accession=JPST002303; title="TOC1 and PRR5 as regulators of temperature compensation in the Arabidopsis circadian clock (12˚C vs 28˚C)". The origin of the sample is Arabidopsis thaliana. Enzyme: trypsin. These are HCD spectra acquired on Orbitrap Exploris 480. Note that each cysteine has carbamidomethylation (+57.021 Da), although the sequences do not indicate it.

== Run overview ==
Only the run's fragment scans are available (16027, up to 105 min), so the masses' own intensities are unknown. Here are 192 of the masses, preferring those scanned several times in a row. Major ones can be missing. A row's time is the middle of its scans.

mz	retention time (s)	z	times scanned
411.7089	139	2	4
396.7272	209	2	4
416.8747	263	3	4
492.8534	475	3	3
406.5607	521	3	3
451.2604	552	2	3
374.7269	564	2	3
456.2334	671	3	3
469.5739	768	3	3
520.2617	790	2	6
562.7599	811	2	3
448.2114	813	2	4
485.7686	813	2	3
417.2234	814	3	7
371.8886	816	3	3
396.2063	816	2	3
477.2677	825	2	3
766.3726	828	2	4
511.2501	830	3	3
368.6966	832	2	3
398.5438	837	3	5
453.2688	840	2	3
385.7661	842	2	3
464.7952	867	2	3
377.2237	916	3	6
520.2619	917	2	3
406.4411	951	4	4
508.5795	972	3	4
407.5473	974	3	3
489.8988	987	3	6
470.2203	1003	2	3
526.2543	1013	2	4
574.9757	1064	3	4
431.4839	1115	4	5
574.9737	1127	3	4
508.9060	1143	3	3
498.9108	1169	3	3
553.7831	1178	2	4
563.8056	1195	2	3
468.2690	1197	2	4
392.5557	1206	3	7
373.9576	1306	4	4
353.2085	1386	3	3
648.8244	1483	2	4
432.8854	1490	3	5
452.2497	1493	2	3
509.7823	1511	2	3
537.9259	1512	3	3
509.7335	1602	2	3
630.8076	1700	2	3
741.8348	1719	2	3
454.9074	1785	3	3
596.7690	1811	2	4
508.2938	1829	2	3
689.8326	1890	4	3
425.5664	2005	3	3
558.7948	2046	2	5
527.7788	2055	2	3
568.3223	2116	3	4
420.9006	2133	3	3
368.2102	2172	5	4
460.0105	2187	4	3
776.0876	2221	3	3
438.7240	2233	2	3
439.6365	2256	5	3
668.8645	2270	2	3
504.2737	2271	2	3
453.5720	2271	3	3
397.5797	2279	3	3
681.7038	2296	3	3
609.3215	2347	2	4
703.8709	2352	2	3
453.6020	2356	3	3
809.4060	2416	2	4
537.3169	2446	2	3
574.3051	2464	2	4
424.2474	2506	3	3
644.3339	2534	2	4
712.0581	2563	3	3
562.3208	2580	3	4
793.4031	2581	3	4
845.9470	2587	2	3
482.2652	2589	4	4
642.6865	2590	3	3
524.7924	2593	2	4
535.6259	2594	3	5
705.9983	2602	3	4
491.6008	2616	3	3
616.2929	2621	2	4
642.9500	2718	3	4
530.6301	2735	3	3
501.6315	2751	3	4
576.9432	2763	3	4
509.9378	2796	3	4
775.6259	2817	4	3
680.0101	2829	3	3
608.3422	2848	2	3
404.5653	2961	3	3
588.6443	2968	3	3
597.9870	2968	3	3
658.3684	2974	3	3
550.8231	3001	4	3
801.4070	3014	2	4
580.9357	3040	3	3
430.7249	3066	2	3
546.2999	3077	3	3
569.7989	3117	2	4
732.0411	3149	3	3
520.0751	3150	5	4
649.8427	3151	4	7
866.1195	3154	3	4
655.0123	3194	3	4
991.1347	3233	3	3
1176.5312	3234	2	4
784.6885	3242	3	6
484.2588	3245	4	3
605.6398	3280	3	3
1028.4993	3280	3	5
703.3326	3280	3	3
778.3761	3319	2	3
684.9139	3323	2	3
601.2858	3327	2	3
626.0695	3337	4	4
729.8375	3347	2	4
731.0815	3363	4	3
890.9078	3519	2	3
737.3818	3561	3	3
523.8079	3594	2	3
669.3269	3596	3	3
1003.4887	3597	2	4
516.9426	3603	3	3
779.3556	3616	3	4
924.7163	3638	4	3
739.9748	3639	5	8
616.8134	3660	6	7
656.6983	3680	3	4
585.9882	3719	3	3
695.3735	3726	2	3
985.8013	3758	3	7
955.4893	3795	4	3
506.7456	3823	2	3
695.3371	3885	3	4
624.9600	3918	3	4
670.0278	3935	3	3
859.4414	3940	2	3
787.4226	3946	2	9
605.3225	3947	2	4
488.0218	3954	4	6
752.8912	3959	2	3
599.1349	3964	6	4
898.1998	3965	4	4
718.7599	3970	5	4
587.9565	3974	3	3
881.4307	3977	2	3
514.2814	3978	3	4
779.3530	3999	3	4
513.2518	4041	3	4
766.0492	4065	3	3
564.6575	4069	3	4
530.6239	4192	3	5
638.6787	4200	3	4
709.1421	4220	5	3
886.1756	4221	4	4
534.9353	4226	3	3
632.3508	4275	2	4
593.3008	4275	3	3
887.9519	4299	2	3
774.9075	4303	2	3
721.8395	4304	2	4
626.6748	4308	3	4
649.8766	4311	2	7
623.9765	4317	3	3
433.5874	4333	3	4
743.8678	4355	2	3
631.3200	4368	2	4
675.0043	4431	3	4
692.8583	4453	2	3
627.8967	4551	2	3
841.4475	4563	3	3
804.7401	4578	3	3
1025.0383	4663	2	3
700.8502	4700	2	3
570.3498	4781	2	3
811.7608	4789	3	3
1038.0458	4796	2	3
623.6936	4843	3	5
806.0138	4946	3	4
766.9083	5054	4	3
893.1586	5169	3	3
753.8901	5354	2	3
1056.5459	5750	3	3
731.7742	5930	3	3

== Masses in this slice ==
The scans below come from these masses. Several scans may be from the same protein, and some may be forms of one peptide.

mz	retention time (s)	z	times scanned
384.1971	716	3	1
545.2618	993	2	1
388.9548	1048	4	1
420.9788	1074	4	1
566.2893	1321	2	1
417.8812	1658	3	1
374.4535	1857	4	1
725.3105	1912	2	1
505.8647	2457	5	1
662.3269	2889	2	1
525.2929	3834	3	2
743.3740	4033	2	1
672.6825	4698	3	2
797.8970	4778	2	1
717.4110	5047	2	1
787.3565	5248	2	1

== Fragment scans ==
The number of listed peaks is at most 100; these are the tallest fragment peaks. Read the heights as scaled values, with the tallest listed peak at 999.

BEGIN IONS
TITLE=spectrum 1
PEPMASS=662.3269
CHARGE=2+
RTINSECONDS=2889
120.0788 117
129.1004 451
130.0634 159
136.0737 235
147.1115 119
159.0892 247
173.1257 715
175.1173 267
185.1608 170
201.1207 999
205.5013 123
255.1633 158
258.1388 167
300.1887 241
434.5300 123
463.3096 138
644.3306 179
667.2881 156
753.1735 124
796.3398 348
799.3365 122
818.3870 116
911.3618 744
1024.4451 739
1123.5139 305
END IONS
Sequences that fit:
1. SLVLDEEEYAR, probability 0.99
Source protein: Homeobox-leucine zipper protein HDG2 (HDG2, Q94C37)
Labelled peaks: Imm-Y = 136.0737 | a2 = 173.1257 | y1 = 175.1173 | b2 = 201.1207 | b3 = 300.1887 | y6 = 796.3398 | y7 = 911.3618 | y8 = 1024.4451 | y9 = 1123.5139

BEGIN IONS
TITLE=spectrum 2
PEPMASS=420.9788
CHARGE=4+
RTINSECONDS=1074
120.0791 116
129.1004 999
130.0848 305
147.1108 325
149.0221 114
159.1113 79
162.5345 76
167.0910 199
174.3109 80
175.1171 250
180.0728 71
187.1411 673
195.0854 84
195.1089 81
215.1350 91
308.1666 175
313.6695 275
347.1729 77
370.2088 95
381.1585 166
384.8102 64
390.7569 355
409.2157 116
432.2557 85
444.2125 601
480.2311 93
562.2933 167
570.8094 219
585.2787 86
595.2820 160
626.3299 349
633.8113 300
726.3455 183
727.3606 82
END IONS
Sequences that fit:
1. KSAKPGGRPFGGPPGDR, probability 0.90
Source protein: Small ribosomal subunit protein eS10z (RPS10A, Q9SW09) (or a close relative)
Labelled peaks: Imm-F = 120.0791 | y1 = 175.1171 | y4 = 444.2125 | b12-NH3²⁺ = 562.2933 | b12²⁺ = 570.8094 | y12²⁺ = 585.2787 | y13²⁺ = 633.8113

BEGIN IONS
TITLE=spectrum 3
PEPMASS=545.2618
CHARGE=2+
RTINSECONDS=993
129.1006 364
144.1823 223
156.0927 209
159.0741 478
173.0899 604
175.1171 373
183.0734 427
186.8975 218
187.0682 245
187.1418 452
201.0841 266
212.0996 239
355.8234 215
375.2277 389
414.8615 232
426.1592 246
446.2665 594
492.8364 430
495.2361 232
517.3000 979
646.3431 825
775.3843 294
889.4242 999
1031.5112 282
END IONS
Sequences that fit:
1. EAGGEEAASLR, probability 0.99
Source protein: a variant or close relative of hypothetical protein (AT9943_LOCUS16861, A0A7G2F177)
Labelled peaks: internal AS = 159.0741 | a2 = 173.0899 | y1 = 175.1171 | b2-H2O = 183.0734 | internal GE = 187.0682 | b2 = 201.0841 | y3 = 375.2277 | b5-H2O = 426.1592 | y4 = 446.2665 | y5 = 517.3000 | y6 = 646.3431 | y7 = 775.3843 | y9 = 889.4242

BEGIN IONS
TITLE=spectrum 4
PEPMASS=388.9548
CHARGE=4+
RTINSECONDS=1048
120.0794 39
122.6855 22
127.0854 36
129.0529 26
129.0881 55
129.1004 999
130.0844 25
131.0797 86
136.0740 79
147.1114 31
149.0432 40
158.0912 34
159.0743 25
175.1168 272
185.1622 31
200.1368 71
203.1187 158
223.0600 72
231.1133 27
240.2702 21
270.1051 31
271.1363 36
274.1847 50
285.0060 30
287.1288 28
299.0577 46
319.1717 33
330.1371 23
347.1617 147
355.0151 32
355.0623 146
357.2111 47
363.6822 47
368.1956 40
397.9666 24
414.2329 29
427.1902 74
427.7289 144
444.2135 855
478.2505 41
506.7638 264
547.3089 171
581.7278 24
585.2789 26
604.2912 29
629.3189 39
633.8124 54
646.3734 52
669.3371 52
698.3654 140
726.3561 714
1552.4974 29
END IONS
Relative to scan 2, the neutral mass is about 128.10 Da lighter. Recurring here: scan 2's y1, y4 and y13²⁺. Moved by the same mass, divided by the ion's charge: that scan's b12²⁺ to 506.7638 (b11²⁺ here).
Sequences that fit:
1. SAKPGGRPFGGPPGDR, probability 0.90
Source protein: Small ribosomal subunit protein eS10z (RPS10A, Q9SW09) (or a close relative)
Labelled peaks: Imm-F = 120.0794 | a2 = 131.0797 | y1-NH3 = 158.0912 | b2 = 159.0743 | y1 = 175.1168 | internal PGD = 270.1051 | y5²⁺ = 271.1363 | b10³⁺ = 319.1717 | y3-NH3 = 330.1371 | y3 = 347.1617 | y4-NH3 = 427.1902 | y4 = 444.2135 | b10²⁺ = 478.2505 | b11²⁺ = 506.7638 | y13²⁺ = 633.8124

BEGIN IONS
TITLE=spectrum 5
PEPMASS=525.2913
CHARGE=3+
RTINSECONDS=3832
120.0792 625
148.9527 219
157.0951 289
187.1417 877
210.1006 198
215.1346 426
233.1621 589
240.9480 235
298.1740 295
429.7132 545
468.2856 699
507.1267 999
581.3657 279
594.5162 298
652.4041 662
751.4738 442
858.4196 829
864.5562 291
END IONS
Sequences that fit:
1. LWTQQNSTLELIK, probability 0.60
Source protein: hypothetical protein (AT9943_LOCUS16968, A0A7G2F6E4), if the peptide is right
Labelled peaks: y3²⁺ = 187.1417 | b7 = 858.4196

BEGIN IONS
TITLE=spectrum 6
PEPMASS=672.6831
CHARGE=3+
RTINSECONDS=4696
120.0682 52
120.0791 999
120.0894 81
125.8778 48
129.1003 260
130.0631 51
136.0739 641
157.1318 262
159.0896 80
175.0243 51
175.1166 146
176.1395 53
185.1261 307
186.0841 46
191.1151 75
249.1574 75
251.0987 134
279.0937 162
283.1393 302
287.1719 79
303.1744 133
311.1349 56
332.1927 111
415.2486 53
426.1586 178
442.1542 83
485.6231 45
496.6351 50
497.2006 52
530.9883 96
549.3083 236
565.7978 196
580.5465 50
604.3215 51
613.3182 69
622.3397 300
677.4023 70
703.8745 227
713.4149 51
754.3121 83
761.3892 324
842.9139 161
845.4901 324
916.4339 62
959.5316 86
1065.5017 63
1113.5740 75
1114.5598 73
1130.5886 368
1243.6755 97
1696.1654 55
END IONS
Sequences that fit:
1. LAFYDYIGNNPAKGGLFR, probability 0.99
Source protein: Photosystem II CP47 reaction center protein (psbB, P56777)
Labelled peaks: Imm-F = 120.0791 | Imm-Y = 136.0739 | a2 = 157.1318 | y1 = 175.1166 | b2 = 185.1261 | internal YD-CO = 251.0987 | internal YD = 279.0937 | internal NPA = 283.1393 | internal FY = 311.1349 | b3 = 332.1927 | internal FYD = 426.1586 | internal YDY = 442.1542 | internal AFYD = 497.2006 | y5 = 549.3083 | y11²⁺ = 565.7978 | y12²⁺ = 622.3397 | y6 = 677.4023 | y13²⁺ = 703.8745 | y14²⁺ = 761.3892 | y15²⁺ = 842.9139 | y8 = 845.4901 | y9 = 959.5316 | y11-NH3 = 1113.5740 | y11 = 1130.5886 | y12 = 1243.6755

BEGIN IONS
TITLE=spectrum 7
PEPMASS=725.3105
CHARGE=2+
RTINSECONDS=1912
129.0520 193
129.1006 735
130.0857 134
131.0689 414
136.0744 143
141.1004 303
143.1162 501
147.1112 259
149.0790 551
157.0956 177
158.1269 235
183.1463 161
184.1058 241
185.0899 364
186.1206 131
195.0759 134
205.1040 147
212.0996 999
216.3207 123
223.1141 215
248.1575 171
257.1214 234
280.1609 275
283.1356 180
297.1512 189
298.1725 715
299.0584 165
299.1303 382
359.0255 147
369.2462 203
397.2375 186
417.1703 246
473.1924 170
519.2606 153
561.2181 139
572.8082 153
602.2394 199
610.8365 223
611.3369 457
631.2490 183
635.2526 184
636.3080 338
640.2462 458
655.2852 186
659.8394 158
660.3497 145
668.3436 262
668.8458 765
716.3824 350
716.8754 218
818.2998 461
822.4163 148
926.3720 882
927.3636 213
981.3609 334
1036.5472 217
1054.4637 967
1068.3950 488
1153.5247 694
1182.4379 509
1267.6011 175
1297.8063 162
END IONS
Sequences that fit:
1. GIPNSYTDETDHT, probability 0.99
Source protein: Cytochrome b (MT-CYB, P42792)
Labelled peaks: Imm-Y = 136.0744 | a2 = 143.1162 | y2 = 257.1214 | y4 = 473.1924 | y5 = 602.2394 | y11-H2O²⁺ = 631.2490 | y11²⁺ = 640.2462 | y7 = 818.2998 | y8 = 981.3609 | y9 = 1068.3950 | y10 = 1182.4379

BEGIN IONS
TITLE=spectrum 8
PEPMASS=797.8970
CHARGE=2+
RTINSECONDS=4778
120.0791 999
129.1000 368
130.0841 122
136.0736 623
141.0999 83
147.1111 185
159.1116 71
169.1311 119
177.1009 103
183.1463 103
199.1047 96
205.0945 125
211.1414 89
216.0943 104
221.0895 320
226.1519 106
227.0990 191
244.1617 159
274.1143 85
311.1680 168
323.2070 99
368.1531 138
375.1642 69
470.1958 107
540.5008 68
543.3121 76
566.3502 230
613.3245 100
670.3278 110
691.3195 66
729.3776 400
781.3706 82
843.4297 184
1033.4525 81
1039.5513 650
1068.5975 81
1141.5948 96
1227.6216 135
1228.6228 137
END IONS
Sequences that fit:
1. YGFSTPVNPWDAIK, probability 0.90
Source protein: Protein PLASTID TRANSCRIPTIONALLY ACTIVE 14 (PTAC14, Q84JF5)
Labelled peaks: Imm-F = 120.0791 | y1-H2O = 129.1000 | y1-NH3 = 130.0841 | Imm-Y = 136.0736 | y1 = 147.1111 | internal GF-CO = 177.1009 | internal TP = 199.1047 | internal GF = 205.0945 | b2 = 221.0895 | internal PVN = 311.1680 | b3 = 368.1531 | internal PWDA = 470.1958 | y6 = 729.3776 | y7 = 843.4297 | y9 = 1039.5513 | y11 = 1227.6216 | y11+i = 1228.6228

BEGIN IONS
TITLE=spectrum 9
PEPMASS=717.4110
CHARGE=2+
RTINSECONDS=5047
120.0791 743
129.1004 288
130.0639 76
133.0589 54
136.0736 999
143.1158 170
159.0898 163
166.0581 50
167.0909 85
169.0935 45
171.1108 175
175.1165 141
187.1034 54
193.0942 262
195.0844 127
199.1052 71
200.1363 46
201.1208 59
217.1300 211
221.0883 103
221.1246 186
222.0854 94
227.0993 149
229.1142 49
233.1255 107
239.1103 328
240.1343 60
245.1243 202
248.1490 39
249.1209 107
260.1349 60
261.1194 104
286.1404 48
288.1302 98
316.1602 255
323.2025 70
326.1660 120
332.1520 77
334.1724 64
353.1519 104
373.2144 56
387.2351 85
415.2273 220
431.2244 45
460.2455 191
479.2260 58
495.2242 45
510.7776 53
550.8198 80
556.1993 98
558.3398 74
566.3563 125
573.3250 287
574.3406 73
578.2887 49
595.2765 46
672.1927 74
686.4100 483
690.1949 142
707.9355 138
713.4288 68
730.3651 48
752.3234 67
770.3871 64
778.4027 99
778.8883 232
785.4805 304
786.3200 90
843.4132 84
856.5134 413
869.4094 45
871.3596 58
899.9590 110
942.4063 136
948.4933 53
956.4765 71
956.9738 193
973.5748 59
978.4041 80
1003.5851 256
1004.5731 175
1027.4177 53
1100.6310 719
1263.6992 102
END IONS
Sequences that fit:
1. AVYPFAVILSPTR, probability 0.99
Source protein: DEAD-box ATP-dependent RNA helicase 11 (RH11, Q8LA13)
Labelled peaks: Imm-F = 120.0791 | Imm-Y = 136.0736 | a2 = 143.1158 | b2 = 171.1108 | y1 = 175.1165 | internal PT = 199.1052 | internal LS = 201.1208 | internal PF-CO = 217.1300 | internal YP-CO = 233.1255 | internal PF = 245.1243 | internal YP = 261.1194 | b3-H2O = 316.1602 | b3 = 334.1724 | y3 = 373.2144 | internal PFAV = 415.2273 | b4 = 431.2244 | y4 = 460.2455 | internal YPFA = 479.2260 | y10²⁺ = 550.8198 | y5 = 573.3250 | b5 = 578.2887 | y6 = 686.4100 | y7 = 785.4805 | y8 = 856.5134 | y9 = 1003.5851 | y10 = 1100.6310 | y11 = 1263.6992

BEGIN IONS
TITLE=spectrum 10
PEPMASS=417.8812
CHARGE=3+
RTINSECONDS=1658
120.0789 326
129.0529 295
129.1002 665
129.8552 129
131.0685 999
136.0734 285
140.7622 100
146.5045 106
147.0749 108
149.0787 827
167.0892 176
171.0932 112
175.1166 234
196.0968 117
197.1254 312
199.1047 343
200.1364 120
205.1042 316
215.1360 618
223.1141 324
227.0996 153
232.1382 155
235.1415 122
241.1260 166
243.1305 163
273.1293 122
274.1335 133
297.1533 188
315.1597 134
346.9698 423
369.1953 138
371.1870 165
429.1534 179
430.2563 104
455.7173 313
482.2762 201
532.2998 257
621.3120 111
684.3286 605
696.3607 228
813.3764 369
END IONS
Sequences that fit:
1. EIVPESDIHGR, probability 0.99
Source protein: F13M7.22 protein (F13M7.22, Q9MAS8)
Labelled peaks: y1 = 175.1166 | a2 = 215.1360 | y2 = 232.1382 | b2 = 243.1305 | y3 = 369.1953 | internal PESD = 429.1534 | y8²⁺ = 455.7173 | y4 = 482.2762 | y6 = 684.3286 | y7 = 813.3764

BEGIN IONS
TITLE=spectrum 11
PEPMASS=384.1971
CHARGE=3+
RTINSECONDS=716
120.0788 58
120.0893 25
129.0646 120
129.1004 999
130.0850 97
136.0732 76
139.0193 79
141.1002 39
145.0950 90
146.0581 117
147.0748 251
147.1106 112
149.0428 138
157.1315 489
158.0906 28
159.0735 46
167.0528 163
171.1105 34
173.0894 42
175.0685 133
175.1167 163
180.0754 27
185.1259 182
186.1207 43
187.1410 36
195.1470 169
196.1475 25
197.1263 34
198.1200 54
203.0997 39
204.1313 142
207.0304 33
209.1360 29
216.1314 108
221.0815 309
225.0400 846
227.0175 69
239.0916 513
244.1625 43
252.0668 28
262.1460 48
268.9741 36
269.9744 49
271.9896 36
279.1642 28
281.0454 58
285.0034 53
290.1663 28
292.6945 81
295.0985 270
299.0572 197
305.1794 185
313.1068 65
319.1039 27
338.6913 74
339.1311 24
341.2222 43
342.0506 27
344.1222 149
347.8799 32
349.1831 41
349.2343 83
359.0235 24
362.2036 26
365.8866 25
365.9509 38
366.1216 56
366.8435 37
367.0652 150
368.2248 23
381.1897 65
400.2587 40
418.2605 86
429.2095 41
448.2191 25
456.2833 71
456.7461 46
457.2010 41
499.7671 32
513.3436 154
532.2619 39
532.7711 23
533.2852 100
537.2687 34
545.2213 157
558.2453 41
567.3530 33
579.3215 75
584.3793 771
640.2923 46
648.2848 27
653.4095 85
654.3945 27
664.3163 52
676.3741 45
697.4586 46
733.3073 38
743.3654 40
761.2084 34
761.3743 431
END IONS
Sequences that fit:
1. SSSKPMDITGK, probability 0.99
Source protein: Ubiquitin C-terminal hydrolase 12 (UBP12, Q9FPT1)
Labelled peaks: y1-H2O = 129.1004 | y1-NH3 = 130.0850 | a2 = 147.0748 | y1 = 147.1106 | b2 = 175.0685 | y2-H2O = 186.1207 | y2 = 204.1313 | y3 = 305.1794 | y7²⁺ = 381.1897 | y4 = 418.2605 | y5 = 533.2852 | b7 = 733.3073 | y7-H2O = 743.3654 | y7 = 761.3743

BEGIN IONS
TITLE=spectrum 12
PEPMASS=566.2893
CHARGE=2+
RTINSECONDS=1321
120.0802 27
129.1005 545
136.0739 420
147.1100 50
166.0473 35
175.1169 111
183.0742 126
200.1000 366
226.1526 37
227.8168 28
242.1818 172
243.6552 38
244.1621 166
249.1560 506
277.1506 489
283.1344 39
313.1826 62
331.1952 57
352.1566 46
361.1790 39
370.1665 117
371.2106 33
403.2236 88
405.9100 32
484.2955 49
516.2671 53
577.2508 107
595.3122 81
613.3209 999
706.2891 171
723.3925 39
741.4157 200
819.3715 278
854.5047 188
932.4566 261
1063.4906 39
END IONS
Sequences that fit:
1. AQILESEGER, probability 0.90
Source protein: hypothetical protein (AT9943_LOCUS16861, A0A7G2F177)
Labelled peaks: y1 = 175.1169 | b2-NH3 = 183.0742 | b2 = 200.1000 | b3 = 313.1826 | y3 = 361.1790 | y5 = 577.2508 | y6 = 706.2891 | y7 = 819.3715 | y8 = 932.4566

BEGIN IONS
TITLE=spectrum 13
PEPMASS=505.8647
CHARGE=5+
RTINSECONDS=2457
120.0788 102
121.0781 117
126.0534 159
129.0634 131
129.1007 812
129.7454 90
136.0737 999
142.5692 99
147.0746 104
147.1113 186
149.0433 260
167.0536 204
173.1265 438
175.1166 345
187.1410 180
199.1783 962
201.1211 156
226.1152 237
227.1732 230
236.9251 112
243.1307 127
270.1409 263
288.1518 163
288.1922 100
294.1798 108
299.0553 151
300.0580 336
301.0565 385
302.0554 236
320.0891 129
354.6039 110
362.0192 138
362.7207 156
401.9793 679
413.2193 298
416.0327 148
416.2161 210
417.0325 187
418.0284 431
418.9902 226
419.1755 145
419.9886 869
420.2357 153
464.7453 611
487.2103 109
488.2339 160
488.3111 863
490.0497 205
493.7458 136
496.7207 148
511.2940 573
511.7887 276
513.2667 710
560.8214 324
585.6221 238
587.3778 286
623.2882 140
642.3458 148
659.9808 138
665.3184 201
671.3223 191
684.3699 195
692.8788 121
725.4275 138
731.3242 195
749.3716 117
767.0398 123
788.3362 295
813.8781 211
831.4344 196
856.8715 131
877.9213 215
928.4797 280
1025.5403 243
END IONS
Sequences that fit:
1. IISSIEQKEESRGNDDHVSLIR, probability 0.90
Source protein: 14-3-3-like protein GF14 chi (GRF1, P42643)
Labelled peaks: y1 = 175.1166 | a2 = 199.1783 | b2 = 227.1732 | y6²⁺ = 362.7207 | y7²⁺ = 420.2357 | y4 = 488.3111 | y15³⁺ = 585.6221 | y5 = 587.3778 | y17³⁺ = 671.3223 | y13²⁺ = 749.3716 | y20³⁺ = 767.0398 | y14²⁺ = 813.8781 | y15²⁺ = 877.9213

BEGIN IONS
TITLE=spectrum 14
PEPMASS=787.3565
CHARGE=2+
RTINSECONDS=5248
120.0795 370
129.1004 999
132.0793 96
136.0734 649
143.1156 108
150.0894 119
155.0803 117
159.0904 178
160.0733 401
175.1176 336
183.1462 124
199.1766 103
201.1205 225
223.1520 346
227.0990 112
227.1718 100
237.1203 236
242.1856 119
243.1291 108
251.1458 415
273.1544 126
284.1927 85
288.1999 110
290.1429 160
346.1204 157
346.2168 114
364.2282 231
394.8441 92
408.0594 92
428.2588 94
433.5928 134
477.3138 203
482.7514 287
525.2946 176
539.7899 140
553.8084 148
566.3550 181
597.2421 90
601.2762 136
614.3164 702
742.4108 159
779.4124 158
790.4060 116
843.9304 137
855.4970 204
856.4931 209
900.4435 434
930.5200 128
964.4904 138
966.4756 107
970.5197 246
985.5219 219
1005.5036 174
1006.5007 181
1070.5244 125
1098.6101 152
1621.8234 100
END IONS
Sequences that fit: unidentified

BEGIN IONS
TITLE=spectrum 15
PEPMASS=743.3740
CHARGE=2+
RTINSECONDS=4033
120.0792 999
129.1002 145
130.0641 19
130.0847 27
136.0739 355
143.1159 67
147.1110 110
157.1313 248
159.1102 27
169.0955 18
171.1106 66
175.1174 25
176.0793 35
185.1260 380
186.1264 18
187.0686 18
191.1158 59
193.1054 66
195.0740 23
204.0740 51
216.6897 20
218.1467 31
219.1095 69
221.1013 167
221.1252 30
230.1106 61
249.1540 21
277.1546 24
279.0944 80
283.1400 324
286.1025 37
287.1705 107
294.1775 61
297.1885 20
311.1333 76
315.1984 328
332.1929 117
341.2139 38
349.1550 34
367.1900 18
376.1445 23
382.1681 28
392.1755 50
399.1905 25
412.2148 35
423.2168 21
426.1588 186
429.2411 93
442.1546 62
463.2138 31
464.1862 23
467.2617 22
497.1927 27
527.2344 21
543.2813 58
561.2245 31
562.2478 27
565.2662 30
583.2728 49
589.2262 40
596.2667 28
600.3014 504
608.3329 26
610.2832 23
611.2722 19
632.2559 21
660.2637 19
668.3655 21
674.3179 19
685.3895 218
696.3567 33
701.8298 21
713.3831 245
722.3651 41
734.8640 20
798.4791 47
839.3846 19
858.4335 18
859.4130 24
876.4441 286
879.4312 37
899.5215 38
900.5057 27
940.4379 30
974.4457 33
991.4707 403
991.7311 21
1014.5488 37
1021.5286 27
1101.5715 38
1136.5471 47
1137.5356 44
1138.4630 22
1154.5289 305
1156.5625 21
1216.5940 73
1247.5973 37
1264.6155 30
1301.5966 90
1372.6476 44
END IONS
Against scan 6, the neutral mass is about 530.29 Da lighter. The peaks in common include scan 6's b2 and b3. Shifted by that mass: that scan's y6 to 147.1110 (y1 here), y8 to 315.1984 (y3 here), y9 to 429.2411 (y4 here), y11 to 600.3014 (y6 here), y12 to 713.3831 (y7 here).
Sequences that fit:
1. LAFYDYIGNNPAK, probability 0.99
Source protein: Photosystem II CP47 reaction center protein (psbB, P56777)
Labelled peaks: Imm-F = 120.0792 | y1-H2O = 129.1002 | y1-NH3 = 130.0847 | Imm-Y = 136.0739 | internal IG-CO = 143.1159 | y1 = 147.1110 | a2 = 157.1313 | internal PA = 169.0955 | internal IG = 171.1106 | b2 = 185.1260 | internal AF-CO = 191.1158 | y2 = 218.1467 | internal AF = 219.1095 | internal YD = 279.0944 | internal FY-CO = 283.1400 | y3-H2O = 297.1885 | internal FY = 311.1333 | y3 = 315.1984 | b3 = 332.1929 | internal AFY = 382.1681 | internal DYI = 392.1755 | internal IGNN = 399.1905 | y4-NH3 = 412.2148 | internal FYD = 426.1588 | y4 = 429.2411 | internal YDY = 442.1546 | internal AFYD = 497.1927 | y5 = 543.2813 | y6-NH3 = 583.2728 | y6 = 600.3014 | b5 = 610.2832 | y7-NH3 = 696.3567 | y7 = 713.3831 | y8-NH3 = 859.4130 | y8 = 876.4441 | y9-NH3 = 974.4457 | y9 = 991.4707 | y10 = 1154.5289 | y11 = 1301.5966 | y12 = 1372.6476

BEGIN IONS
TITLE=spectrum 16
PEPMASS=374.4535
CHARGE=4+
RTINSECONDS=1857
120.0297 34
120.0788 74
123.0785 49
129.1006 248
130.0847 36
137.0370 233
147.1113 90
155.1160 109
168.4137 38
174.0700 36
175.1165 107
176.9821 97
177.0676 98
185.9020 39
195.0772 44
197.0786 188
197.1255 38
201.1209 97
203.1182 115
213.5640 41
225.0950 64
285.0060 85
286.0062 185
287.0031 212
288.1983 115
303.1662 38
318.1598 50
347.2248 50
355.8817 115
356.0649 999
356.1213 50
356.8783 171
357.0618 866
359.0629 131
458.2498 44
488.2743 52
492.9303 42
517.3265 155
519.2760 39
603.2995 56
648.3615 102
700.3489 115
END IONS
Sequences that fit:
1. TKVELSHPDAELR, probability 0.90
Source protein: Ubiquitin C-terminal hydrolase 12 (UBP12, Q9FPT1)
Labelled peaks: y1 = 175.1165 | y2 = 288.1983 | b4 = 458.2498 | y4 = 488.2743 | y5 = 603.2995 | y6 = 700.3489

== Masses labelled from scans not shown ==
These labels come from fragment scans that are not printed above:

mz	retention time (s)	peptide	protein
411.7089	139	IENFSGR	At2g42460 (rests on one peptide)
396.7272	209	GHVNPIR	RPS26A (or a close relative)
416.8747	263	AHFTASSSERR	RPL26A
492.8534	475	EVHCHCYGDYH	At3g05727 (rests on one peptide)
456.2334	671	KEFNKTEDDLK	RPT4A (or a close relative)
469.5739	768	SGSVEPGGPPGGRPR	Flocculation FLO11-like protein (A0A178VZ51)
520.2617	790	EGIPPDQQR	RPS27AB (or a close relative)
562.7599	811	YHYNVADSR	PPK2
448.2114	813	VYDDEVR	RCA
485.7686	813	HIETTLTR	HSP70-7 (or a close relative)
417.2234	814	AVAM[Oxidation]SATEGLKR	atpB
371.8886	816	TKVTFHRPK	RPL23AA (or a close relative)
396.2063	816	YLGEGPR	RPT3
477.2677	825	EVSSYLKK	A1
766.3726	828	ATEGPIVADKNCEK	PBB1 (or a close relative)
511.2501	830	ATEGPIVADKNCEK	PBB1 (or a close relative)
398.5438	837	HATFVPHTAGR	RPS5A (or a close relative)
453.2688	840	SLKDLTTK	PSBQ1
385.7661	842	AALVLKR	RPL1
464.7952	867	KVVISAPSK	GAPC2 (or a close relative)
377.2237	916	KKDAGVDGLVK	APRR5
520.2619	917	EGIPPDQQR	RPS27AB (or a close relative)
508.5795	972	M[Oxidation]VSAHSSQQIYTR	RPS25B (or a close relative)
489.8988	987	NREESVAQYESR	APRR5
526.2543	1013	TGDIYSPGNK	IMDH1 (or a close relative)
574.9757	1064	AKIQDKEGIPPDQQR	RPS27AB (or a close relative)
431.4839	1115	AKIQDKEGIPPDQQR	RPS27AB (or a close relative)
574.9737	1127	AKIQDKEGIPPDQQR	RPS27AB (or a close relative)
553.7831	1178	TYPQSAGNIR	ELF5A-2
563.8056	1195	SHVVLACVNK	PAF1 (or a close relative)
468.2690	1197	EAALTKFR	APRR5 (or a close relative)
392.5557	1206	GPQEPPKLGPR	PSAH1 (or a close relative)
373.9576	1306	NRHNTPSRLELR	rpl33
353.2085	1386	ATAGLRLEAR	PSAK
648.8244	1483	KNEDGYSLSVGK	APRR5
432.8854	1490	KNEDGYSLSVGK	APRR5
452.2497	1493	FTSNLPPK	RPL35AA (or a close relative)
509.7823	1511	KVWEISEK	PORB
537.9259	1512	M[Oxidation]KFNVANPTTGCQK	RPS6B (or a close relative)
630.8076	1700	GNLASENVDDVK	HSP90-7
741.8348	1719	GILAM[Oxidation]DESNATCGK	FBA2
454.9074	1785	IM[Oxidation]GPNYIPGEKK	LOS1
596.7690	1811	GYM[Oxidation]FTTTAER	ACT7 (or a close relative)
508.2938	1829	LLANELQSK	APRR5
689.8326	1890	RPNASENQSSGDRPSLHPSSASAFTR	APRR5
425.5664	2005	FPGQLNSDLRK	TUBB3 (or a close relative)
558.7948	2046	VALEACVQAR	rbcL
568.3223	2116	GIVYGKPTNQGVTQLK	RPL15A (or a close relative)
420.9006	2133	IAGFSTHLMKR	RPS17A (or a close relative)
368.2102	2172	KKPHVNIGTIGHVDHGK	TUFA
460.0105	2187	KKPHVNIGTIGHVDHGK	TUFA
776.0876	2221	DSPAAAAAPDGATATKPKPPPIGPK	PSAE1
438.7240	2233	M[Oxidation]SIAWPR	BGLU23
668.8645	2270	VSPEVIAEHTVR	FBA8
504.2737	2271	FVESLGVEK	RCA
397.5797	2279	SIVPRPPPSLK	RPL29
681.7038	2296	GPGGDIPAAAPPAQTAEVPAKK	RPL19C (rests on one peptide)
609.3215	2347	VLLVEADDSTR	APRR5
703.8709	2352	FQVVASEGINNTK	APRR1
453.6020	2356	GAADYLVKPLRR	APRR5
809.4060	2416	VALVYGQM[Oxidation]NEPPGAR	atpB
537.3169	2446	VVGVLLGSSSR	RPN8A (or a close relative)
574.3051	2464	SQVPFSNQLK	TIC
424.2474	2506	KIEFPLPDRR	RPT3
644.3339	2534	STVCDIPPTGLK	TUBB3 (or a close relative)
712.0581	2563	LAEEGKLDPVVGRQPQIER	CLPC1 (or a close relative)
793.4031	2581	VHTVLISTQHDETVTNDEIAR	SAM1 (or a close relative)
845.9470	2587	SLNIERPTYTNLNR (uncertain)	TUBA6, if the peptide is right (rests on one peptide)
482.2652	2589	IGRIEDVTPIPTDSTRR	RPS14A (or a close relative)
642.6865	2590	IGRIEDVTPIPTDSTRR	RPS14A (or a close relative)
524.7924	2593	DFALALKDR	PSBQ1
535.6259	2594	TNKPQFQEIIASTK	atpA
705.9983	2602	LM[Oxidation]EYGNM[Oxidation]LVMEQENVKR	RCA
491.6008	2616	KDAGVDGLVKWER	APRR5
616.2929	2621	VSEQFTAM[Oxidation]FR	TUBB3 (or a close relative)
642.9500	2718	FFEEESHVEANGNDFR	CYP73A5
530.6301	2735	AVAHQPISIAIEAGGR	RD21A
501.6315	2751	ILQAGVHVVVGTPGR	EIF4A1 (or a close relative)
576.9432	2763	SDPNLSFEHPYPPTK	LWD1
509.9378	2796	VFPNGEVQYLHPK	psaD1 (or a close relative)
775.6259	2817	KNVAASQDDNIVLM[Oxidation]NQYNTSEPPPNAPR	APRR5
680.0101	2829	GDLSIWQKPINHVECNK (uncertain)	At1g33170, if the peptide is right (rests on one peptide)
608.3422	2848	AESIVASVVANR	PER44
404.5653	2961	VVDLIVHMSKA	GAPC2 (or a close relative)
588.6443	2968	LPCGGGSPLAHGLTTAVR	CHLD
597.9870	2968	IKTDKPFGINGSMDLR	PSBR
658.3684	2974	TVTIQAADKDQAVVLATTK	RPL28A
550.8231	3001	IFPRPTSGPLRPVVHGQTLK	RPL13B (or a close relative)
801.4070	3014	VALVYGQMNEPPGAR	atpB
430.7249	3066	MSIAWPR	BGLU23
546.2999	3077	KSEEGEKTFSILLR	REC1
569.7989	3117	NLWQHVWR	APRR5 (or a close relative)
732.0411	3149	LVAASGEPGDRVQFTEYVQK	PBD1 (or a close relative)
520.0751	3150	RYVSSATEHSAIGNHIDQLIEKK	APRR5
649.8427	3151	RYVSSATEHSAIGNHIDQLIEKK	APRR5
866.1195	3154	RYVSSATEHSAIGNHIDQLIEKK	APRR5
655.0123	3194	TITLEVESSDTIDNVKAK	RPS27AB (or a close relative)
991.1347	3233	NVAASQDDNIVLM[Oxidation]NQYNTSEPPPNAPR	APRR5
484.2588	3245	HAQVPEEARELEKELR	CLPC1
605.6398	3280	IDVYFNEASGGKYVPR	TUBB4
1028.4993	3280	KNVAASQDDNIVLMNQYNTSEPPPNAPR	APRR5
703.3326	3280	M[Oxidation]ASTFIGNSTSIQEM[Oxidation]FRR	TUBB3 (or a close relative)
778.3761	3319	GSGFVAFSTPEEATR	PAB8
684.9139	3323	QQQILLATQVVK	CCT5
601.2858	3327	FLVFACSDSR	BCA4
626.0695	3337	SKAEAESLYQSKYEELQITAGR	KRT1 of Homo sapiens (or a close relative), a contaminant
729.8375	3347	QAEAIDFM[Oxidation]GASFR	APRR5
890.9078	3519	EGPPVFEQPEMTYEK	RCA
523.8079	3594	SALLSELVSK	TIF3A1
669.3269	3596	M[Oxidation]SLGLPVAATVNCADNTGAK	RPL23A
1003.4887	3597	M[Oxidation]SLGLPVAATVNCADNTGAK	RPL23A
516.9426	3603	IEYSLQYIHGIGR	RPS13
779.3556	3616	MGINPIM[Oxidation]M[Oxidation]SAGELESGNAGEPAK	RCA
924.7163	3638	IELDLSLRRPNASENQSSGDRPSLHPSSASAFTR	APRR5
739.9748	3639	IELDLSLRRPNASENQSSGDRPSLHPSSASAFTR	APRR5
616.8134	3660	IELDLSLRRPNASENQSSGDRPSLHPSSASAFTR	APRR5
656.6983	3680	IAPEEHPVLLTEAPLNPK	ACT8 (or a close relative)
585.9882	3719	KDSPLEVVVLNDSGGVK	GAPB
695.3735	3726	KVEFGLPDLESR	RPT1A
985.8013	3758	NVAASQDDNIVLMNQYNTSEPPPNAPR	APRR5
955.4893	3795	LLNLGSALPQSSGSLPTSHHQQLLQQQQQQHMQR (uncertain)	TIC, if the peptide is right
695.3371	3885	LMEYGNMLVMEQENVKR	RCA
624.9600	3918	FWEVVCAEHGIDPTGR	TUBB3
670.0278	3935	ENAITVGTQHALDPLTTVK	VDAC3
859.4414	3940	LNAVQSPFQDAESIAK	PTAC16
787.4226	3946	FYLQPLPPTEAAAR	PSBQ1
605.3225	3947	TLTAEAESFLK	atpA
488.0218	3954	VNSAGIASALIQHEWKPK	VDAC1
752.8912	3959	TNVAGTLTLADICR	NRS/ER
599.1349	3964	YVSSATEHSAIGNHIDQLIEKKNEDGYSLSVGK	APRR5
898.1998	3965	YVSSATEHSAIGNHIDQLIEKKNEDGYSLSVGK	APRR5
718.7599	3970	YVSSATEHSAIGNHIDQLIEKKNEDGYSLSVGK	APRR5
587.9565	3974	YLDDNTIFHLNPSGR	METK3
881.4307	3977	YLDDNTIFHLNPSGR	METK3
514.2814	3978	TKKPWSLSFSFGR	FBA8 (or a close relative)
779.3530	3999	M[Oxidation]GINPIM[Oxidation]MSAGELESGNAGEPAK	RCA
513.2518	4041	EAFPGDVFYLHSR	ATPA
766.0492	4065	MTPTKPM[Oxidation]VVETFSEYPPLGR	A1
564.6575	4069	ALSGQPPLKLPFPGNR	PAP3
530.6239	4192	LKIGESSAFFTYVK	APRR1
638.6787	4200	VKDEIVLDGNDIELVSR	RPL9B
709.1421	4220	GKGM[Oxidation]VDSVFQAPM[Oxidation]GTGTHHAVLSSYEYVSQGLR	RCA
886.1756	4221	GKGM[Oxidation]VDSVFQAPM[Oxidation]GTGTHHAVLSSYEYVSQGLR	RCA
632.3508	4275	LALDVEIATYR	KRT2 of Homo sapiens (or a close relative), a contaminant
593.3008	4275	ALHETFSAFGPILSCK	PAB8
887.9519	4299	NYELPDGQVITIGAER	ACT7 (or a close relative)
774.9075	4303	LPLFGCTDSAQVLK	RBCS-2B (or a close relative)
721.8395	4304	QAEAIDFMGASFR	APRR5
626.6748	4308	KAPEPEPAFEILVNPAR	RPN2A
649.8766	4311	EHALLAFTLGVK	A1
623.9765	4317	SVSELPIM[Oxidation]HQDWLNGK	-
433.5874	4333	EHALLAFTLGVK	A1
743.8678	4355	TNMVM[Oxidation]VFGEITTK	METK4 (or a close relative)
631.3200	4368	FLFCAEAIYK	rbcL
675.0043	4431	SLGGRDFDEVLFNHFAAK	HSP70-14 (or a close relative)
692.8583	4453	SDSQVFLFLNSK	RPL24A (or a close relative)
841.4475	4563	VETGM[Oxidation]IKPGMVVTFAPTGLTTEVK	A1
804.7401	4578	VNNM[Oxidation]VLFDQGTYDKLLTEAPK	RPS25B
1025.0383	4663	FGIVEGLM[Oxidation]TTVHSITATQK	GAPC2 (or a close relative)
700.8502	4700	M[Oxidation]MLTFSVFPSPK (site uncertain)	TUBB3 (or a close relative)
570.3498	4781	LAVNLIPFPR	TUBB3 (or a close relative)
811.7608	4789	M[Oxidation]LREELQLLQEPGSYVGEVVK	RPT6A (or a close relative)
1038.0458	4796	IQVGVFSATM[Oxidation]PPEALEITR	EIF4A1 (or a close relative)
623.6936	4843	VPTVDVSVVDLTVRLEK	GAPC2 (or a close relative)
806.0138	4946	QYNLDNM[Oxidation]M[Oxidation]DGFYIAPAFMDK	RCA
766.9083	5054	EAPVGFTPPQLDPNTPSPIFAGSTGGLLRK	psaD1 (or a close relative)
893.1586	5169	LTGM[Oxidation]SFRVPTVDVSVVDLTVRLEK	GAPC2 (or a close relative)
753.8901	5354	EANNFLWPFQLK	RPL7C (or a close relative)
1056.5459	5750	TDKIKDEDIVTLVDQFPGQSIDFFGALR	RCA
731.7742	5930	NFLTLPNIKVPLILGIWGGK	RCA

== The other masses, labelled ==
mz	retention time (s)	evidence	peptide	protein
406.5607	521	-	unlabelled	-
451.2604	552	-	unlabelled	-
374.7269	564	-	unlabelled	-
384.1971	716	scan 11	SSSKPMDITGK	UBP12
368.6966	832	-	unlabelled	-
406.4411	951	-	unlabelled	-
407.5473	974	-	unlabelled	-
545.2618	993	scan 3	EAGGEEAASLR	a variant or close relative of hypothetical protein (A0A7G2F177)
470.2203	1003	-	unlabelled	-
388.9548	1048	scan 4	SAKPGGRPFGGPPGDR	RPS10A (or a close relative)
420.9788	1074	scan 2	KSAKPGGRPFGGPPGDR	RPS10A (or a close relative)
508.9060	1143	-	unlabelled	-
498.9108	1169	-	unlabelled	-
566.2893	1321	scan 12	AQILESEGER	hypothetical protein (A0A7G2F177)
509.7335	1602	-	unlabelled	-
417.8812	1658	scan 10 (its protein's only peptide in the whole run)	EIVPESDIHGR	F13M7.22 (rests on one peptide)
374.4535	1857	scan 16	TKVELSHPDAELR	UBP12
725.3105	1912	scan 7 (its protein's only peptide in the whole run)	GIPNSYTDETDHT	MT-CYB (rests on one peptide)
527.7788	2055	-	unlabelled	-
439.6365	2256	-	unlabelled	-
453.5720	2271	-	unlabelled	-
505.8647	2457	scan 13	IISSIEQKEESRGNDDHVSLIR	GRF1
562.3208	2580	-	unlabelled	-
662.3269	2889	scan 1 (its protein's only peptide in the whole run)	SLVLDEEEYAR	HDG2 (rests on one peptide)
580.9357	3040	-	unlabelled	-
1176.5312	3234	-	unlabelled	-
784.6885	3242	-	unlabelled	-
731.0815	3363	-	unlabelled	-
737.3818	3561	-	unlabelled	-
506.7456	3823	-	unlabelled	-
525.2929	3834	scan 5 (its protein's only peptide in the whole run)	LWTQQNSTLELIK (uncertain)	hypothetical protein (A0A7G2F6E4), if the peptide is right (rests on one peptide)
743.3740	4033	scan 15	LAFYDYIGNNPAK	psbB
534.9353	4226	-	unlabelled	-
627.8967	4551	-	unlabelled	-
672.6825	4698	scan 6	LAFYDYIGNNPAKGGLFR	psbB
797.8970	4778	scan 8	YGFSTPVNPWDAIK	PTAC14
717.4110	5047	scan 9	AVYPFAVILSPTR	RH11
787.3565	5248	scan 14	unlabelled	-

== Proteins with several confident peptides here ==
- Scans 2 and 4: 2 peptides of Small ribosomal subunit protein eS10z (RPS10A, Q9SW09). These scans cover residues 93-109 of its 177 residues. Each could also come from a close relative.
- Scans 3 and 12: 2 peptides of hypothetical protein (AT9943_LOCUS16861, A0A7G2F177) or of its close relatives.
- Scans 6 and 15: 2 peptides of Photosystem II CP47 reaction center protein (psbB, P56777). These scans cover residues 309-326 of its 508 residues.
- Scans 11 and 16: 2 peptides of Ubiquitin C-terminal hydrolase 12 (UBP12, Q9FPT1). These scans cover residues 716-726 and 937-949 of its 1116 residues.